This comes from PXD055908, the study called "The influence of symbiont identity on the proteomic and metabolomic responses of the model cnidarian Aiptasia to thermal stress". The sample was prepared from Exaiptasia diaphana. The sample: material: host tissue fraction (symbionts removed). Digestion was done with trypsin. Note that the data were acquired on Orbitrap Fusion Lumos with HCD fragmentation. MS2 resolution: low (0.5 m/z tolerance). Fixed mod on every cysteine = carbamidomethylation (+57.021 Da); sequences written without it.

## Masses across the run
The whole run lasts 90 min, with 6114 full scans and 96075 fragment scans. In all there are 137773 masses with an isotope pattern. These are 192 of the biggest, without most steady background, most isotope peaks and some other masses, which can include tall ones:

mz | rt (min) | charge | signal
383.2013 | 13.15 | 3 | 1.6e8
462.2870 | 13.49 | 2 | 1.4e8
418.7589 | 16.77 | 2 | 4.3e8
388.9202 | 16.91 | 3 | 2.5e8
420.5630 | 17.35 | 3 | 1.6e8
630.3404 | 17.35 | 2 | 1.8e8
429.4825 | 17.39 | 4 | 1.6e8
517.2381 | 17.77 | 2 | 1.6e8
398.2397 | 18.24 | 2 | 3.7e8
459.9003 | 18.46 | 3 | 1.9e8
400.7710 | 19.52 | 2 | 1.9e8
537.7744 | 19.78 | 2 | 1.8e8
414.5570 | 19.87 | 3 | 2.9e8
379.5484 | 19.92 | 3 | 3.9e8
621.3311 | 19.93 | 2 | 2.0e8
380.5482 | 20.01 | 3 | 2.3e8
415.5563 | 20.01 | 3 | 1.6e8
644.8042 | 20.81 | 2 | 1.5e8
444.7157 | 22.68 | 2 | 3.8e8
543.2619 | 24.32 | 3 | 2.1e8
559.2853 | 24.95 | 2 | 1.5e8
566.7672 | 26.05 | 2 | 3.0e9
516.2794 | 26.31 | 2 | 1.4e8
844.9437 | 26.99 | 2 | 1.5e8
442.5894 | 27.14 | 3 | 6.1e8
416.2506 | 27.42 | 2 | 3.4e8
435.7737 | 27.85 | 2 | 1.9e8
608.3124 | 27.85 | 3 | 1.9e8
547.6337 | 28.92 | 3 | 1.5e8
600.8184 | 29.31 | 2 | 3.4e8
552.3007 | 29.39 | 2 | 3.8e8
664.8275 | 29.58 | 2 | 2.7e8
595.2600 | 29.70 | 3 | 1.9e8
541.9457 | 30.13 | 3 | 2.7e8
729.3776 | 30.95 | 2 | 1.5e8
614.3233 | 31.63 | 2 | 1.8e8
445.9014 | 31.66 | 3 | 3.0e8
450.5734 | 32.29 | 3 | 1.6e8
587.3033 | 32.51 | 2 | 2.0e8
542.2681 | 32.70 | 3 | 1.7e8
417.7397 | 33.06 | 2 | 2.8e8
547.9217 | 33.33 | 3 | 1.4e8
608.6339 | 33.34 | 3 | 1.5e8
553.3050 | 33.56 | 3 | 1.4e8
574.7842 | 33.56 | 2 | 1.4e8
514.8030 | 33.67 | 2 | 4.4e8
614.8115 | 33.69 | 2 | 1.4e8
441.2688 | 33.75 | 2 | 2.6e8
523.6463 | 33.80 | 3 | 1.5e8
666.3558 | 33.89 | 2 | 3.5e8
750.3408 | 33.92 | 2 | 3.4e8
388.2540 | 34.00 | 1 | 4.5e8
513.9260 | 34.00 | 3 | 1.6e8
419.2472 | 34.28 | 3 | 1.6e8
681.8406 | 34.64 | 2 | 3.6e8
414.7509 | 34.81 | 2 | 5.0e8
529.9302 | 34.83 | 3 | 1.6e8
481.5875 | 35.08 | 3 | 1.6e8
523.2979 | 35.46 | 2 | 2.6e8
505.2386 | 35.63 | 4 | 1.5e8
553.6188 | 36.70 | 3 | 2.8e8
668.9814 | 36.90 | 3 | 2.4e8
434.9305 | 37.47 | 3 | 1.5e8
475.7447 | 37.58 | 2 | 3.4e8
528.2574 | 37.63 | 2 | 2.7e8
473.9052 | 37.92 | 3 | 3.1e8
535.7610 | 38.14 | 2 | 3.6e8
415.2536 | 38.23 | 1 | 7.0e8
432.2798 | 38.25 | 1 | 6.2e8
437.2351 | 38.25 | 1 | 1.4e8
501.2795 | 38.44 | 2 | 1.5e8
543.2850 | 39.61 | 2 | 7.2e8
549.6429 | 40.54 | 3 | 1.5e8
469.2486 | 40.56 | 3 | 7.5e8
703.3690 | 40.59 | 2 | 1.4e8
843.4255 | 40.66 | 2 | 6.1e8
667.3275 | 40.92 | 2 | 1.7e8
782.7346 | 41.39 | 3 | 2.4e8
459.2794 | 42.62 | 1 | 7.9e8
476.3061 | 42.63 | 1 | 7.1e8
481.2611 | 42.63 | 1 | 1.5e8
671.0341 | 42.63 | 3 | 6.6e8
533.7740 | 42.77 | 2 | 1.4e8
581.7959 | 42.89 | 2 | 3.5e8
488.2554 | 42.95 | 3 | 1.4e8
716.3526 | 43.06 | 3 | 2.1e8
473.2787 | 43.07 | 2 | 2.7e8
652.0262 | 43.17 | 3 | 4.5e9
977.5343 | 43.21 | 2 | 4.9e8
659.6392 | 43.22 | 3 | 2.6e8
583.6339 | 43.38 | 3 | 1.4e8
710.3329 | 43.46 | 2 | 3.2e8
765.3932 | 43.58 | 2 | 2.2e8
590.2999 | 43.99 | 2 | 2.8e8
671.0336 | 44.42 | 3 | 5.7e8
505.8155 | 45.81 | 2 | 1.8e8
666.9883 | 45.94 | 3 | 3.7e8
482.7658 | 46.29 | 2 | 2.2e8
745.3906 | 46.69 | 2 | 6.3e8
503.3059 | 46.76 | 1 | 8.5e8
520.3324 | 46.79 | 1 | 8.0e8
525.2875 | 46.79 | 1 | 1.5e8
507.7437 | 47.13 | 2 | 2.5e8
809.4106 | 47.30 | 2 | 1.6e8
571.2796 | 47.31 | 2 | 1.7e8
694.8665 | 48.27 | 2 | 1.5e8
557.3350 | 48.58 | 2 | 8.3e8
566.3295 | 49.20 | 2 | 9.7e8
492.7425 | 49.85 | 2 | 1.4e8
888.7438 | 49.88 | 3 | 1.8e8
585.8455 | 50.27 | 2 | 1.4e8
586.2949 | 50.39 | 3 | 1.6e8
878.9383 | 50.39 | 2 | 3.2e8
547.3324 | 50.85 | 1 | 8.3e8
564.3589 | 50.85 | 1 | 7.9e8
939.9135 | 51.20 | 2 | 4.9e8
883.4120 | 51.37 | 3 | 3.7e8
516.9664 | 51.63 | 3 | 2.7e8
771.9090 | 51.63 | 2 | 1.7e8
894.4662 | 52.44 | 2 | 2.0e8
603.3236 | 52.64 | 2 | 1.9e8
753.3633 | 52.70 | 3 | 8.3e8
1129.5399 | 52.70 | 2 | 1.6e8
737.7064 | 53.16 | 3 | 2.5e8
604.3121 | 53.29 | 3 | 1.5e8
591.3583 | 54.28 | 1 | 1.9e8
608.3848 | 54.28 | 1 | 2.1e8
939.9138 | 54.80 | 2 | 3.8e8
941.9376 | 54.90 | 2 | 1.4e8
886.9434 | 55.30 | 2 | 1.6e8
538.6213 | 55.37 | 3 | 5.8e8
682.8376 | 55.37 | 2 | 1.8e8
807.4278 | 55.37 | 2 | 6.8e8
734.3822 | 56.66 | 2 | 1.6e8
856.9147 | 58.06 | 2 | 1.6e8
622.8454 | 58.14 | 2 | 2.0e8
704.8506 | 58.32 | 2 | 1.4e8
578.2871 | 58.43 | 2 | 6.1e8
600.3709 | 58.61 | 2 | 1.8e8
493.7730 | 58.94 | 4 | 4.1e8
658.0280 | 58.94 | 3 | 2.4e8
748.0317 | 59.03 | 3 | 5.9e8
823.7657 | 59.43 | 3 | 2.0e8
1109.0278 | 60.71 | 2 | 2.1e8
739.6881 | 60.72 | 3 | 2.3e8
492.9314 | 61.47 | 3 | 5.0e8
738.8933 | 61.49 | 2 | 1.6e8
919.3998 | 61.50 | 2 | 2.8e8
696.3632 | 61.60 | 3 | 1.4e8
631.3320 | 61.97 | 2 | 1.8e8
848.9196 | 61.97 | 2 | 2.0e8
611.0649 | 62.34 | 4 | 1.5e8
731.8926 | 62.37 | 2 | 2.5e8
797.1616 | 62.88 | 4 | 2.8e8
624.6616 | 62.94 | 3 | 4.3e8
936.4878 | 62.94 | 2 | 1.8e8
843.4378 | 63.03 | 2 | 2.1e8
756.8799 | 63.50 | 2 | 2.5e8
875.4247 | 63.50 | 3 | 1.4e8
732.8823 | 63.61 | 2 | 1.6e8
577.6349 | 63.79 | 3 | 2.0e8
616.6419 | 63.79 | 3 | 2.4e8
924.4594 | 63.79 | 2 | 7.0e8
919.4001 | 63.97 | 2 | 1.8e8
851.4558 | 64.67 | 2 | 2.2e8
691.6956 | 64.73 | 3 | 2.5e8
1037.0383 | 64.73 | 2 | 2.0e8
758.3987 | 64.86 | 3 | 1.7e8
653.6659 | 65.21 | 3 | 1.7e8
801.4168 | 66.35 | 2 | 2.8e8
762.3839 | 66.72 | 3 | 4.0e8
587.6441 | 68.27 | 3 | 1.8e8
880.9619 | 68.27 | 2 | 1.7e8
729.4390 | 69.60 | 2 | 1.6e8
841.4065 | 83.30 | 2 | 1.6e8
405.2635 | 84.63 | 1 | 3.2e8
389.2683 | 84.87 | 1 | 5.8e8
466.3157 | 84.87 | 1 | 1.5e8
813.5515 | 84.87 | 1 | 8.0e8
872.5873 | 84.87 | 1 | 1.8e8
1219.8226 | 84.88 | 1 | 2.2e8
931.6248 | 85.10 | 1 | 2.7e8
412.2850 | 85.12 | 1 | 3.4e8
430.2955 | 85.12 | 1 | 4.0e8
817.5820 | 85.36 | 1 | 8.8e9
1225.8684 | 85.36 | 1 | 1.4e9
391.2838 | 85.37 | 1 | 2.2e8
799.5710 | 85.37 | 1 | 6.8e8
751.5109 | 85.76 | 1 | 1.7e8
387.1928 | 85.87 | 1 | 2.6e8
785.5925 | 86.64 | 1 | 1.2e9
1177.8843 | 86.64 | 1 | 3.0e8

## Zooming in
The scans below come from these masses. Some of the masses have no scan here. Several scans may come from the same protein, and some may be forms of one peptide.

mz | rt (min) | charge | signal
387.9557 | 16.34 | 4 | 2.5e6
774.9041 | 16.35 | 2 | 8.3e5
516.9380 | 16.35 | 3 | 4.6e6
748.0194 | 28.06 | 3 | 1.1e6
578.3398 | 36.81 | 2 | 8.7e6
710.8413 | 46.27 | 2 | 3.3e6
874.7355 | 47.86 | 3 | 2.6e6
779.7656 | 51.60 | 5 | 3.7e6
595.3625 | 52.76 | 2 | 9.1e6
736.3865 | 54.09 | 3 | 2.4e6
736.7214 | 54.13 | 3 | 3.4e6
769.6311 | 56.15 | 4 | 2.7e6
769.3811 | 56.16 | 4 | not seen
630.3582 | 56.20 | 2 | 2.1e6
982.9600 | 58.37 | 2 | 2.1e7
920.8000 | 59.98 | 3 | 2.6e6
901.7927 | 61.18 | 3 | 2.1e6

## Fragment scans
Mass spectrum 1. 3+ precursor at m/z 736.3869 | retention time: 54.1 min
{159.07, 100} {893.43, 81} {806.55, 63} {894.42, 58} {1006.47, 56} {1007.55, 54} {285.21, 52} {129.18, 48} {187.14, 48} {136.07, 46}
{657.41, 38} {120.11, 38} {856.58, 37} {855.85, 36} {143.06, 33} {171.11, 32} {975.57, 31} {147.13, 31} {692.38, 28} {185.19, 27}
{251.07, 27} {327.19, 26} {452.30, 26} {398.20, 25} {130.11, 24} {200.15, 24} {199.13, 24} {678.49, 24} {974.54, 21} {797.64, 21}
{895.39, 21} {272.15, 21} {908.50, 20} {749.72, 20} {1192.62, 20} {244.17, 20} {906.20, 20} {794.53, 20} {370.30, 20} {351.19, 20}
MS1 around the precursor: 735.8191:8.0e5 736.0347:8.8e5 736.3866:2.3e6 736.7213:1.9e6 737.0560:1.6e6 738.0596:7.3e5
Assignment: GLNLVVLDCDTVNHPTQLAK
Probability: 0.99
Annotated peaks:
| m/z | ion |
|---|---|
| 147.13 | y1 |
| 657.41 | y6 |
| 794.53 | y7 |
| 908.50 | y8 |
| 1007.55 | y9 |
| 692.38 | y12++ |
| 749.72 | y13++ |
| 806.55 | y14++ |
| 855.85 | y15++ |
| 171.11 | b2 |
| 285.21 | b3 |
| 398.20 | b4 |
| 129.18 | y1-H2O |
| 200.15 | y2-H2O |
| 797.64 | y14-H2O++ |
| 143.06 | a2 |
| 370.30 | y10+++ or a4 |

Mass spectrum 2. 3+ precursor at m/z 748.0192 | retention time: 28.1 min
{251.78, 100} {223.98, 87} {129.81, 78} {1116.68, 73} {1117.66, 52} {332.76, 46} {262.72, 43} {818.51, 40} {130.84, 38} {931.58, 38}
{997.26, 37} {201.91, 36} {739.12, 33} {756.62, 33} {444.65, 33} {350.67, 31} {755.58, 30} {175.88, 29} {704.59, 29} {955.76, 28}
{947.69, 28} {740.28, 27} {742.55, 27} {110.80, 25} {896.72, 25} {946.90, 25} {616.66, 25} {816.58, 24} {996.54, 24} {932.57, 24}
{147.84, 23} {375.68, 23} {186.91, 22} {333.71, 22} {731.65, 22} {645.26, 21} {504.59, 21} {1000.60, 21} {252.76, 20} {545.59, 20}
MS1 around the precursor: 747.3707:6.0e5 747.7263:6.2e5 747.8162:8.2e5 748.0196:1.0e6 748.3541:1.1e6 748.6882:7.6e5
Assignment: HLVTSADDDGDGKLNAEEIDK
Probability: 0.99
Annotated peaks:
| m/z | ion |
|---|---|
| 818.51 | y7 |
| 931.58 | y8 |
| 1116.68 | y10 |
| 616.66 | y11++ |
| 645.26 | y12++ |
| 545.59 | y15+++ |
| 896.72 | y17++ |
| 946.90 | y18++ |
| 996.54 | y19++ |
| 175.88 | b3++ |
| 704.59 | y6 or b14-NH3++ |
| 932.57 | y8 isotope |
| 1117.66 | y10 isotope |

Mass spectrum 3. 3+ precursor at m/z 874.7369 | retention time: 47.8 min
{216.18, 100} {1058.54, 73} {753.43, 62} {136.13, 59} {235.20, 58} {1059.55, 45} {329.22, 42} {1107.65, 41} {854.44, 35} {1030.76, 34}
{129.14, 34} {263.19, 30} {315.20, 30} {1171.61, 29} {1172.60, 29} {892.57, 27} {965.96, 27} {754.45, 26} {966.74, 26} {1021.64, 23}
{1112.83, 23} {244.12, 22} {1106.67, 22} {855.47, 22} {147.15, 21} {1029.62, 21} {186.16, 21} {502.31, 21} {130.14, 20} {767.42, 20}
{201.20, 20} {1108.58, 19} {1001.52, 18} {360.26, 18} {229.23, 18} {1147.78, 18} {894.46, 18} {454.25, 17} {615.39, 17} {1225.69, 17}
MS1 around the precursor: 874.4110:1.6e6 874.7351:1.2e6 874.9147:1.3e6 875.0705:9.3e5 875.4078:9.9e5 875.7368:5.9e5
Assignment: TNIAYEGSEDDDSPVHGAAVSFNVK
Probability: 0.90
Annotated peaks:
| m/z | ion |
|---|---|
| 147.15 | y1 |
| 360.26 | y3 |
| 892.57 | y9 |
| 1029.62 | y10 |
| 1225.69 | y12 |
| 1030.76 | y20++ |
| 1147.78 | y22++ |
| 216.18 | b2 |
| 329.22 | b3 |
| 1058.54 | b21++ |
| 129.14 | y1-H2O |
| 229.23 | y2-NH3 |
| 1021.64 | y20-H2O++ |
| 136.13 | immonium Y |

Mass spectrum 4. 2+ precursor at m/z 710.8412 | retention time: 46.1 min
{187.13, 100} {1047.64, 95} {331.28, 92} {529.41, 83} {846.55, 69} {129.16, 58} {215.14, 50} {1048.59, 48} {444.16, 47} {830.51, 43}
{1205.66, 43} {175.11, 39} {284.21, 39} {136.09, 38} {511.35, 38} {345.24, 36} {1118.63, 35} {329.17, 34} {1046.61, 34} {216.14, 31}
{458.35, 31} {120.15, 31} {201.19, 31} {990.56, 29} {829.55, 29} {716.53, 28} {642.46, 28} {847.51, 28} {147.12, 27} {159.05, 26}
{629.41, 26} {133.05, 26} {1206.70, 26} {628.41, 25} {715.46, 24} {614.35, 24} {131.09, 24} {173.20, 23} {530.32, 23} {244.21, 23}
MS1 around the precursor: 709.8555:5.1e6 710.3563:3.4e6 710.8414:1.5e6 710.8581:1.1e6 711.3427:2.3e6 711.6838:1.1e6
Assignment: EGCDIGFIPTPSK
Probability: 0.99
Annotated peaks:
| m/z | ion |
|---|---|
| 147.12 | y1 |
| 331.28 | y3 |
| 529.41 | y5 |
| 642.46 | y6 |
| 846.55 | y8 |
| 187.13 | b2 |
| 129.16 | y1-H2O |
| 829.55 | y8-NH3 |
| 329.17 | b3-H2O |
| 444.16 | b4-H2O |
| 614.35 | b6-H2O |
| 159.05 | a2 |
| 120.15 | immonium F |
| 530.32 | y5 isotope |
| 847.51 | y8 isotope |

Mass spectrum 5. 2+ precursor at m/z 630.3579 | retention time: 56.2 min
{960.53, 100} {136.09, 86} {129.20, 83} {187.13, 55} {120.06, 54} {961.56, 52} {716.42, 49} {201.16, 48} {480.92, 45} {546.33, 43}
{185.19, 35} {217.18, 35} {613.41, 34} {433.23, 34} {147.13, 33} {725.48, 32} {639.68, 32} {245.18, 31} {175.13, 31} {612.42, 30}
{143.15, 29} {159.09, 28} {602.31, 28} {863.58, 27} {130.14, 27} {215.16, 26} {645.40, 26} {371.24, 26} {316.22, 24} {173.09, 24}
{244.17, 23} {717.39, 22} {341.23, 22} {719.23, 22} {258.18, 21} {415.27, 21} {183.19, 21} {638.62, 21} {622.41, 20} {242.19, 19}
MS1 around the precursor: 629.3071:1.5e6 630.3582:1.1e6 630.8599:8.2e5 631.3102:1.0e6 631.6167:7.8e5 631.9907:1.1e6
Assignment: LSVPFAVIGSNR
Probability: 0.99
Annotated peaks:
| m/z | ion |
|---|---|
| 175.13 | y1 |
| 433.23 | y4 |
| 546.33 | y5 |
| 645.40 | y6 |
| 716.42 | y7 |
| 863.58 | y8 |
| 960.53 | y9 |
| 480.92 | y9++ |
| 201.16 | b2 |
| 415.27 | y4-H2O |
| 183.19 | b2-H2O |
| 173.09 | a2 |
| 120.06 | immonium F |
| 717.39 | y7 isotope |
| 961.56 | y9 isotope |

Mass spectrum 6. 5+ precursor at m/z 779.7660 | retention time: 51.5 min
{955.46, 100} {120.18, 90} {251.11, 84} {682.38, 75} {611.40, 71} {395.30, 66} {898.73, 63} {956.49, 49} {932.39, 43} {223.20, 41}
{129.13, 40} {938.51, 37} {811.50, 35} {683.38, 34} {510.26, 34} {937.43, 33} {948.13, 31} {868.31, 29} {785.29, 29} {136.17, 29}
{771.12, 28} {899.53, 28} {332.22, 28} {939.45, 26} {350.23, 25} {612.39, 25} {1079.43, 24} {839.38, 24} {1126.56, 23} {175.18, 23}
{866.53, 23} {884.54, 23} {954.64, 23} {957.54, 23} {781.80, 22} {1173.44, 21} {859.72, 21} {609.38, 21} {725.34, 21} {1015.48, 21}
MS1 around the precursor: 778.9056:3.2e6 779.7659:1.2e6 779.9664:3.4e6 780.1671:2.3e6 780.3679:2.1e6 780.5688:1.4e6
Assignment: HLVTSADDDGDGKLNAEEIDKHYAVFVGSEATDYGR
Probability: 0.90
Annotated peaks:
| m/z | ion |
|---|---|
| 175.18 | y1 |
| 395.30 | y3 |
| 510.26 | y4 |
| 611.40 | y5 |
| 682.38 | y6 |
| 811.50 | y7 |
| 955.46 | y9 |
| 1079.43 | y19++ |
| 251.11 | b2 |
| 350.23 | b3 |
| 609.38 | b6 |
| 839.38 | b8 |
| 954.64 | b9 |
| 1126.56 | b11 |
| 948.13 | b26+++ |
| 332.22 | b3-H2O |
| 223.20 | a2 |
| 898.73 | y8 or b25+++ |
| 120.18 | immonium F |
| 136.17 | immonium Y |
| 612.39 | y5 isotope |
| 683.38 | y6 isotope |
| 956.49 | y9 isotope |

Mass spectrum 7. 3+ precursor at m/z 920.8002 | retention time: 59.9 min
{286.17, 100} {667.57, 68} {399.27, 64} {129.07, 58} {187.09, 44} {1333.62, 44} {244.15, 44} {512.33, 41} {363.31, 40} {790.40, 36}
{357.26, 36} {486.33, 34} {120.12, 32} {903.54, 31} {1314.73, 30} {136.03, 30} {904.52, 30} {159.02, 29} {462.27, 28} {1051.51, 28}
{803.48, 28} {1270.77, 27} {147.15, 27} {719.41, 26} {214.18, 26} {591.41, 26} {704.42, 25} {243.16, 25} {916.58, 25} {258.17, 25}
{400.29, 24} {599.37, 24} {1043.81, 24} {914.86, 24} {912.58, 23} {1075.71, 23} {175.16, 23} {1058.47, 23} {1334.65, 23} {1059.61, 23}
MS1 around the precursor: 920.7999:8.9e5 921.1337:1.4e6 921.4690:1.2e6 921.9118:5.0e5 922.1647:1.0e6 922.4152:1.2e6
Assignment: DAVLLVFANKQDLPNAM(ox)NAQEVTDK
Probability: 0.99
Annotated peaks:
| m/z | ion |
|---|---|
| 147.15 | y1 |
| 363.31 | y3 |
| 462.27 | y4 |
| 591.41 | y5 |
| 719.41 | y6 |
| 790.40 | y7 |
| 1051.51 | y9 |
| 1333.62 | y12 |
| 667.57 | y12++ |
| 1075.71 | y19++ |
| 187.09 | b2 |
| 286.17 | b3 |
| 399.27 | b4 |
| 512.33 | b5 |
| 1314.73 | b12 |
| 129.07 | y1-H2O |
| 244.15 | y2-H2O |
| 159.02 | a2 |
| 258.17 | a3 |
| 914.86 | prec-H2O+++ |
| 120.12 | immonium F |
| 400.29 | b4 isotope |
| 1334.65 | y12 isotope |

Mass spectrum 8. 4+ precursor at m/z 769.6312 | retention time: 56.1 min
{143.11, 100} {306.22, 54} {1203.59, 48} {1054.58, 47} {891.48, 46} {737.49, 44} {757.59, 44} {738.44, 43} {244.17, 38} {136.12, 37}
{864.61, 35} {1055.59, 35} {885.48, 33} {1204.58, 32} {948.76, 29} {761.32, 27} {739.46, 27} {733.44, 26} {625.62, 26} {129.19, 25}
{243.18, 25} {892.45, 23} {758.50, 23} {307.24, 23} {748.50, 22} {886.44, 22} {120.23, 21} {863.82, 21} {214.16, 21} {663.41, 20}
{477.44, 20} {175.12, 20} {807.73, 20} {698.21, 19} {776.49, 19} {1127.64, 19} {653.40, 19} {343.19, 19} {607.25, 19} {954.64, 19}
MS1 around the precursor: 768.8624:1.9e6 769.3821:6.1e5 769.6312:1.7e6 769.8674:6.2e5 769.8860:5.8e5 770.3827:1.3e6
Assignment: ENLTLHGLENQVNVSTGDVYSASDIKDR with an M+1 precursor
Probability: 0.90
Annotated peaks:
| m/z | ion |
|---|---|
| 175.12 | y1 |
| 733.44 | y6 |
| 891.48 | y8 |
| 1054.58 | y9 |
| 663.41 | y12++ |
| 757.59 | y14++ |
| 863.82 | y16++ |
| 244.17 | b2 |
| 625.62 | b11++ |
| 748.50 | b7-NH3 or y14-H2O++ |
| 136.12 | immonium Y |
| 892.45 | y8 isotope |
| 1055.59 | y9 isotope |

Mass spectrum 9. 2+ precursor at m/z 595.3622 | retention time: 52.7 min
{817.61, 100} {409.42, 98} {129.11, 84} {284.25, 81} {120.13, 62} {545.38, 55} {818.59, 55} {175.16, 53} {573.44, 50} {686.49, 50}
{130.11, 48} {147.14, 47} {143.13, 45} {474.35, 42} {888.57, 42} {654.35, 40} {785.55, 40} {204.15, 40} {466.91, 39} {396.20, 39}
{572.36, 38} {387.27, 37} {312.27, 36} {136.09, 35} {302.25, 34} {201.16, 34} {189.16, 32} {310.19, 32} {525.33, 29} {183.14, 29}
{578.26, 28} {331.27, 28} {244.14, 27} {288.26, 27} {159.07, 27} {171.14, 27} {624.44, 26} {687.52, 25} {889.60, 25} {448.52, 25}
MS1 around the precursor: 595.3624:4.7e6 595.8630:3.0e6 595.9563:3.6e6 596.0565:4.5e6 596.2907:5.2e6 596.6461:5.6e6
Assignment: TSLAPLVVYVK
Probability: 0.90
Annotated peaks:
| m/z | ion |
|---|---|
| 147.14 | y1 |
| 817.61 | y7 |
| 888.57 | y8 |
| 189.16 | b2 |
| 302.25 | b3 |
| 171.14 | b2-H2O |
| 284.25 | b3-H2O |
| 409.42 | y3 or y7++ |
| 136.09 | immonium Y |
| 818.59 | y7 isotope |
| 889.60 | y8 isotope |

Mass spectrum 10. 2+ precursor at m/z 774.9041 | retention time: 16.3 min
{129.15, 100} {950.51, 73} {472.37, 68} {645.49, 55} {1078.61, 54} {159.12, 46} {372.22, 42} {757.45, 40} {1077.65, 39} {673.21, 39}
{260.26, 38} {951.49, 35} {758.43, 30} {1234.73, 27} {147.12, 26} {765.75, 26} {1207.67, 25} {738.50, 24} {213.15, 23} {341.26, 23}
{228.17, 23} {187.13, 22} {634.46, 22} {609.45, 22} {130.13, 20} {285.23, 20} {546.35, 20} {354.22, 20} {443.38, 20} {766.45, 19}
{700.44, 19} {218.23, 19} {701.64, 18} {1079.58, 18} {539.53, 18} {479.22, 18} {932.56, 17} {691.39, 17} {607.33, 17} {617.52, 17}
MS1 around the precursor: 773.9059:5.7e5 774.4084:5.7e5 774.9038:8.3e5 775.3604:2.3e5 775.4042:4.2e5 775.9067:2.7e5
Assignment: SVQGVKPDEHPDLK
Probability: 0.99
Annotated peaks:
| m/z | ion |
|---|---|
| 147.12 | y1 |
| 260.26 | y2 |
| 472.37 | y4 |
| 609.45 | y5 |
| 738.50 | y6 |
| 950.51 | y8 |
| 1078.61 | y9 |
| 1234.73 | y11 |
| 187.13 | b2 |
| 372.22 | b4 |
| 1077.65 | b10 |
| 539.53 | b10++ |
| 645.49 | b12++ |
| 129.15 | y1-H2O |
| 932.56 | y8-H2O |
| 354.22 | b4-H2O |
| 159.12 | a2 |
| 443.38 | a5 |
| 951.49 | y8 isotope |
| 1079.58 | y9 isotope |

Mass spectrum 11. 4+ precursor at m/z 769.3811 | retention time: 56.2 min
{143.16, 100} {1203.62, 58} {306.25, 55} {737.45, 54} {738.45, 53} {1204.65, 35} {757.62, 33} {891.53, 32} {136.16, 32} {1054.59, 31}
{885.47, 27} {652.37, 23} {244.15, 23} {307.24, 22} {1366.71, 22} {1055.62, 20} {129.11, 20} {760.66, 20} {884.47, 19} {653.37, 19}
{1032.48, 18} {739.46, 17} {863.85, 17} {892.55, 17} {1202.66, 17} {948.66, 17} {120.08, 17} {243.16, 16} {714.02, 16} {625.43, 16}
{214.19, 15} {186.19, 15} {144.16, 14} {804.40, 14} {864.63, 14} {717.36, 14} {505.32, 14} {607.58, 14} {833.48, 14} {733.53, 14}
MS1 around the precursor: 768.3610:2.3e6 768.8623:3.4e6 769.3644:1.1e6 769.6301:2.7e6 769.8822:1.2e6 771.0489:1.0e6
Assignment: ENLTLHGLENQVNVSTGDVYSASDIKDR
Probability: 0.90
Annotated peaks:
| m/z | ion |
|---|---|
| 733.53 | y6 |
| 804.40 | y7 |
| 891.53 | y8 |
| 1054.59 | y9 |
| 714.02 | y13++ |
| 757.62 | y14++ |
| 505.32 | y14+++ |
| 863.85 | y16++ |
| 652.37 | y18+++ |
| 244.15 | b2 |
| 625.43 | b11++ |
| 737.45 | a7 |
| 136.16 | immonium Y |
| 892.55 | y8 isotope |
| 1055.62 | y9 isotope |

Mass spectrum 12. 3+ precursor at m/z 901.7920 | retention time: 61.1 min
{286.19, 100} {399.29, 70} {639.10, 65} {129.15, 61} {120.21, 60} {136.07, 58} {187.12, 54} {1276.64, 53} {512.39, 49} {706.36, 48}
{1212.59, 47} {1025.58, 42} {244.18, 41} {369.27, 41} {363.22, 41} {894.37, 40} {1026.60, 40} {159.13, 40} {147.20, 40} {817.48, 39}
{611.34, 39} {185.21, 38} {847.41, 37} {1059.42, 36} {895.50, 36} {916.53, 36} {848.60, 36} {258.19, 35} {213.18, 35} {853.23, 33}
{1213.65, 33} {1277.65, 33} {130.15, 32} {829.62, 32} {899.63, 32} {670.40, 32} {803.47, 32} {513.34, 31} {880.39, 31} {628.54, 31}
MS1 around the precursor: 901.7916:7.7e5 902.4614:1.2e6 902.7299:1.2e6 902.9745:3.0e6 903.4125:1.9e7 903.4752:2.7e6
Assignment: DAVLLVFANKQDLPNAM(ox)NAAEVTDK
Probability: 0.90
Annotated peaks:
| m/z | ion |
|---|---|
| 147.20 | y1 |
| 363.22 | y3 |
| 847.41 | y8 |
| 1276.64 | y12 |
| 639.10 | y12++ |
| 187.12 | b2 |
| 286.19 | b3 |
| 399.29 | b4 |
| 512.39 | b5 |
| 611.34 | b6 |
| 829.62 | b8 |
| 129.15 | y1-H2O |
| 159.13 | a2 |
| 258.19 | a3 |
| 120.21 | immonium F |
| 1277.65 | y12 isotope |

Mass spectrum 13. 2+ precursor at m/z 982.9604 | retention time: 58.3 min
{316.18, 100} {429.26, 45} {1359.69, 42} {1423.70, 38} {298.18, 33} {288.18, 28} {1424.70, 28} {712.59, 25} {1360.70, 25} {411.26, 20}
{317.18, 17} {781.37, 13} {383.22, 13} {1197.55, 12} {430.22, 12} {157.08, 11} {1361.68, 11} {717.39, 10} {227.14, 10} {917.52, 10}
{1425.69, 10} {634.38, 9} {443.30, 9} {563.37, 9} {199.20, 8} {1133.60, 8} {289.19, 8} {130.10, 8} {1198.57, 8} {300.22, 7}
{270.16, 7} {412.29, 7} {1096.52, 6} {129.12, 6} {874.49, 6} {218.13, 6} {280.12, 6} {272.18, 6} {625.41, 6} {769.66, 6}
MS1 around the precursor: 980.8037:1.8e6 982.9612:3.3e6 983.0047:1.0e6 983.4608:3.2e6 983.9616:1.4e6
Assignment: EWILPETDSIM(ox)ASEEAK
Probability: 0.99
Annotated peaks:
| m/z | ion |
|---|---|
| 218.13 | y2 |
| 563.37 | y5 |
| 634.38 | y6 |
| 781.37 | y7 |
| 1096.52 | y10 |
| 1197.55 | y11 |
| 1423.70 | y13 |
| 712.59 | y13++ |
| 316.18 | b2 |
| 429.26 | b3 |
| 129.12 | y1-H2O |
| 130.10 | y1-NH3 |
| 298.18 | b2-H2O |
| 411.26 | b3-H2O |
| 288.18 | a2 |
| 412.29 | b3-H2O isotope |
| 430.22 | b3 isotope |
| 1198.57 | y11 isotope |
| 1424.70 | y13 isotope |

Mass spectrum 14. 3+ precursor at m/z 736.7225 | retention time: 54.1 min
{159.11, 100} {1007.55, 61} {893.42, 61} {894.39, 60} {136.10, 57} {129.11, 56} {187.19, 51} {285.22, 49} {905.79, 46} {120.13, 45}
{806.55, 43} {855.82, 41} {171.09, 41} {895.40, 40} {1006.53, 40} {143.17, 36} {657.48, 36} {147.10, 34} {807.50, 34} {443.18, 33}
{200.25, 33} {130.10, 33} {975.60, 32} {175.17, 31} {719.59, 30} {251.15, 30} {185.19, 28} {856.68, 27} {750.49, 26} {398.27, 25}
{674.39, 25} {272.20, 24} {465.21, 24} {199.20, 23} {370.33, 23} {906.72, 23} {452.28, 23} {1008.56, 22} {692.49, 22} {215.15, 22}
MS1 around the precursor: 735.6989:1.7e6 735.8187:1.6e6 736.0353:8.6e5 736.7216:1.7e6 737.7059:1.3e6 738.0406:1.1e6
Assignment: GLNLVVLDCDTVNHPTQLAK with an M+1 precursor
Probability: 0.90
Annotated peaks:
| m/z | ion |
|---|---|
| 147.10 | y1 |
| 657.48 | y6 |
| 1007.55 | y9 |
| 692.49 | y12++ |
| 806.55 | y14++ |
| 855.82 | y15++ |
| 905.79 | y16++ |
| 171.09 | b2 |
| 285.22 | b3 |
| 398.27 | b4 |
| 129.11 | y1-H2O |
| 143.17 | a2 |
| 370.33 | y10+++ or a4 |
| 1008.56 | y9 isotope |

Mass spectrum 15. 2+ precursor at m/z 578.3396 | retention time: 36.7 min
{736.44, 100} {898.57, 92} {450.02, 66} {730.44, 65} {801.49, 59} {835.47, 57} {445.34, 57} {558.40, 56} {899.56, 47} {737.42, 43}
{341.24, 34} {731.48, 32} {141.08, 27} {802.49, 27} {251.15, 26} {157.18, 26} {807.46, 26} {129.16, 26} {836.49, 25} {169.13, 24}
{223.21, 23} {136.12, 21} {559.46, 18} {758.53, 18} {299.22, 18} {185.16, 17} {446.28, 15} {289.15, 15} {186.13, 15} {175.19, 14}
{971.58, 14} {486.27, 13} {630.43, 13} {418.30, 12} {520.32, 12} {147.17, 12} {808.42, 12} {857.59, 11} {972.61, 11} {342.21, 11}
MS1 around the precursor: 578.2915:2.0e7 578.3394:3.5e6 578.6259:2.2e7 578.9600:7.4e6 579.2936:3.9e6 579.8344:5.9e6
Assignment: ALNVQLVAAEK
Probability: 0.90
Annotated peaks:
| m/z | ion |
|---|---|
| 147.17 | y1 |
| 418.30 | y4 |
| 630.43 | y6 |
| 758.53 | y7 |
| 857.59 | y8 |
| 971.58 | y9 |
| 486.27 | y9++ |
| 185.16 | b2 |
| 299.22 | b3 |
| 129.16 | y1-H2O |
| 157.18 | a2 |

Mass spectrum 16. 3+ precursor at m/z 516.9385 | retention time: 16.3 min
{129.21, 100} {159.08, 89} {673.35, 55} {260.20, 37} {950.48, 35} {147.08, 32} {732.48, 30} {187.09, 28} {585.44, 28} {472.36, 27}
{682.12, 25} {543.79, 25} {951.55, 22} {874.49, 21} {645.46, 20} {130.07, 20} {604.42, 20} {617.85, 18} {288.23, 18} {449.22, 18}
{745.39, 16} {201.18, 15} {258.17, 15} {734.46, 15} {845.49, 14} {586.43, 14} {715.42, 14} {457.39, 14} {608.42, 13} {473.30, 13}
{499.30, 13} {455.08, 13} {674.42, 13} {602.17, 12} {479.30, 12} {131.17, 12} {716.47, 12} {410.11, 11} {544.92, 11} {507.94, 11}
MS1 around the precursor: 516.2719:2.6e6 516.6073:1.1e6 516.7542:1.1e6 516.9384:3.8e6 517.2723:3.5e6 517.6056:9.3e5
The same neutral mass as scan 10, in a different charge state and at about the same time. Shared peaks include scan 10's b2, b12++, y1, y2, y4 and y8.
Assignment: SVQGVKPDEHPDLK
Probability: 0.90
Annotated peaks:
| m/z | ion |
|---|---|
| 147.08 | y1 |
| 260.20 | y2 |
| 472.36 | y4 |
| 950.48 | y8 |
| 617.85 | y11++ |
| 682.12 | y12++ |
| 187.09 | b2 |
| 645.46 | b12++ |
| 129.21 | y1-H2O |
| 159.08 | a2 |
| 673.35 | y12-H2O++ or y12-NH3++ |
| 951.55 | y8 isotope |

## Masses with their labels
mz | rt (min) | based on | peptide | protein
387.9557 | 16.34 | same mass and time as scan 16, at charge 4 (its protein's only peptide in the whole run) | SVQGVKPDEHPDLK | Uncharacterized protein (A0A913XMG9) (rests on one peptide)
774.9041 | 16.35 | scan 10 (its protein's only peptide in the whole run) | SVQGVKPDEHPDLK | Uncharacterized protein (A0A913XMG9) (rests on one peptide)
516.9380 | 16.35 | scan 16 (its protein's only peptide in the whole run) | SVQGVKPDEHPDLK | Uncharacterized protein (A0A913XMG9) (rests on one peptide)
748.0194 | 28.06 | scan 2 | HLVTSADDDGDGKLNAEEIDK | Reticulocalbin-3 (A0A913Y6S9)
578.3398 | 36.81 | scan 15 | ALNVQLVAAEK | Guanylate kinase/L-type calcium channel beta subunit domain-containing protein (A0A913WRJ7)
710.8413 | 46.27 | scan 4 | EGCDIGFIPTPSK | Guanylate kinase/L-type calcium channel beta subunit domain-containing protein (A0A913WRJ7)
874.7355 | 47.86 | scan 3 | TNIAYEGSEDDDSPVHGAAVSFNVK | Guanylate kinase/L-type calcium channel beta subunit domain-containing protein (A0A913WRJ7)
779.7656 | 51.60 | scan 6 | HLVTSADDDGDGKLNAEEIDKHYAVFVGSEATDYGR | Reticulocalbin-3 (A0A913Y6S9)
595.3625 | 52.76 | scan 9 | TSLAPLVVYVK | Guanylate kinase/L-type calcium channel beta subunit domain-containing protein (A0A913WRJ7)
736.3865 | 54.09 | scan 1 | GLNLVVLDCDTVNHPTQLAK | Guanylate kinase/L-type calcium channel beta subunit domain-containing protein (A0A913WRJ7)
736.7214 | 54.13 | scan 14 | GLNLVVLDCDTVNHPTQLAK with an M+1 precursor | Guanylate kinase/L-type calcium channel beta subunit domain-containing protein (A0A913WRJ7)
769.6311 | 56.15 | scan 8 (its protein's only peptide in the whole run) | ENLTLHGLENQVNVSTGDVYSASDIKDR with an M+1 precursor | Methyltransferase domain-containing protein (A0A913XWS8) (rests on one peptide)
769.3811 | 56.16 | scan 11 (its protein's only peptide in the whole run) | ENLTLHGLENQVNVSTGDVYSASDIKDR | Methyltransferase domain-containing protein (A0A913XWS8) (rests on one peptide)
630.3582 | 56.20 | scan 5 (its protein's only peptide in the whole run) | LSVPFAVIGSNR | Septin (A0A913WTN8) (rests on one peptide)
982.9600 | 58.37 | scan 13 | EWILPETDSIM(ox)ASEEAK | Reticulocalbin-3 (A0A913Y6S9)
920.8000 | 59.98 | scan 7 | DAVLLVFANKQDLPNAM(ox)NAQEVTDK | arf1
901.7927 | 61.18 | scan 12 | DAVLLVFANKQDLPNAM(ox)NAAEVTDK | a variant or close relative of arf1

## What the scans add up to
- Scans 1, 3, 4, 9, 14 and 15: 5 peptides of Guanylate kinase/L-type calcium channel beta subunit domain-containing protein (A0A913WRJ7). These scans cover residues 95-119, 140-152, 356-386 and 407-417 of its 486 residues.
- Scans 2, 6 and 13: 3 peptides of Reticulocalbin-3 (A0A913Y6S9). These scans cover residues 248-300 of its 308 residues.
- Scans 7 and 12: 2 peptides of ADP-ribosylation factor (arf1, Q7YZY2) or of its close relatives.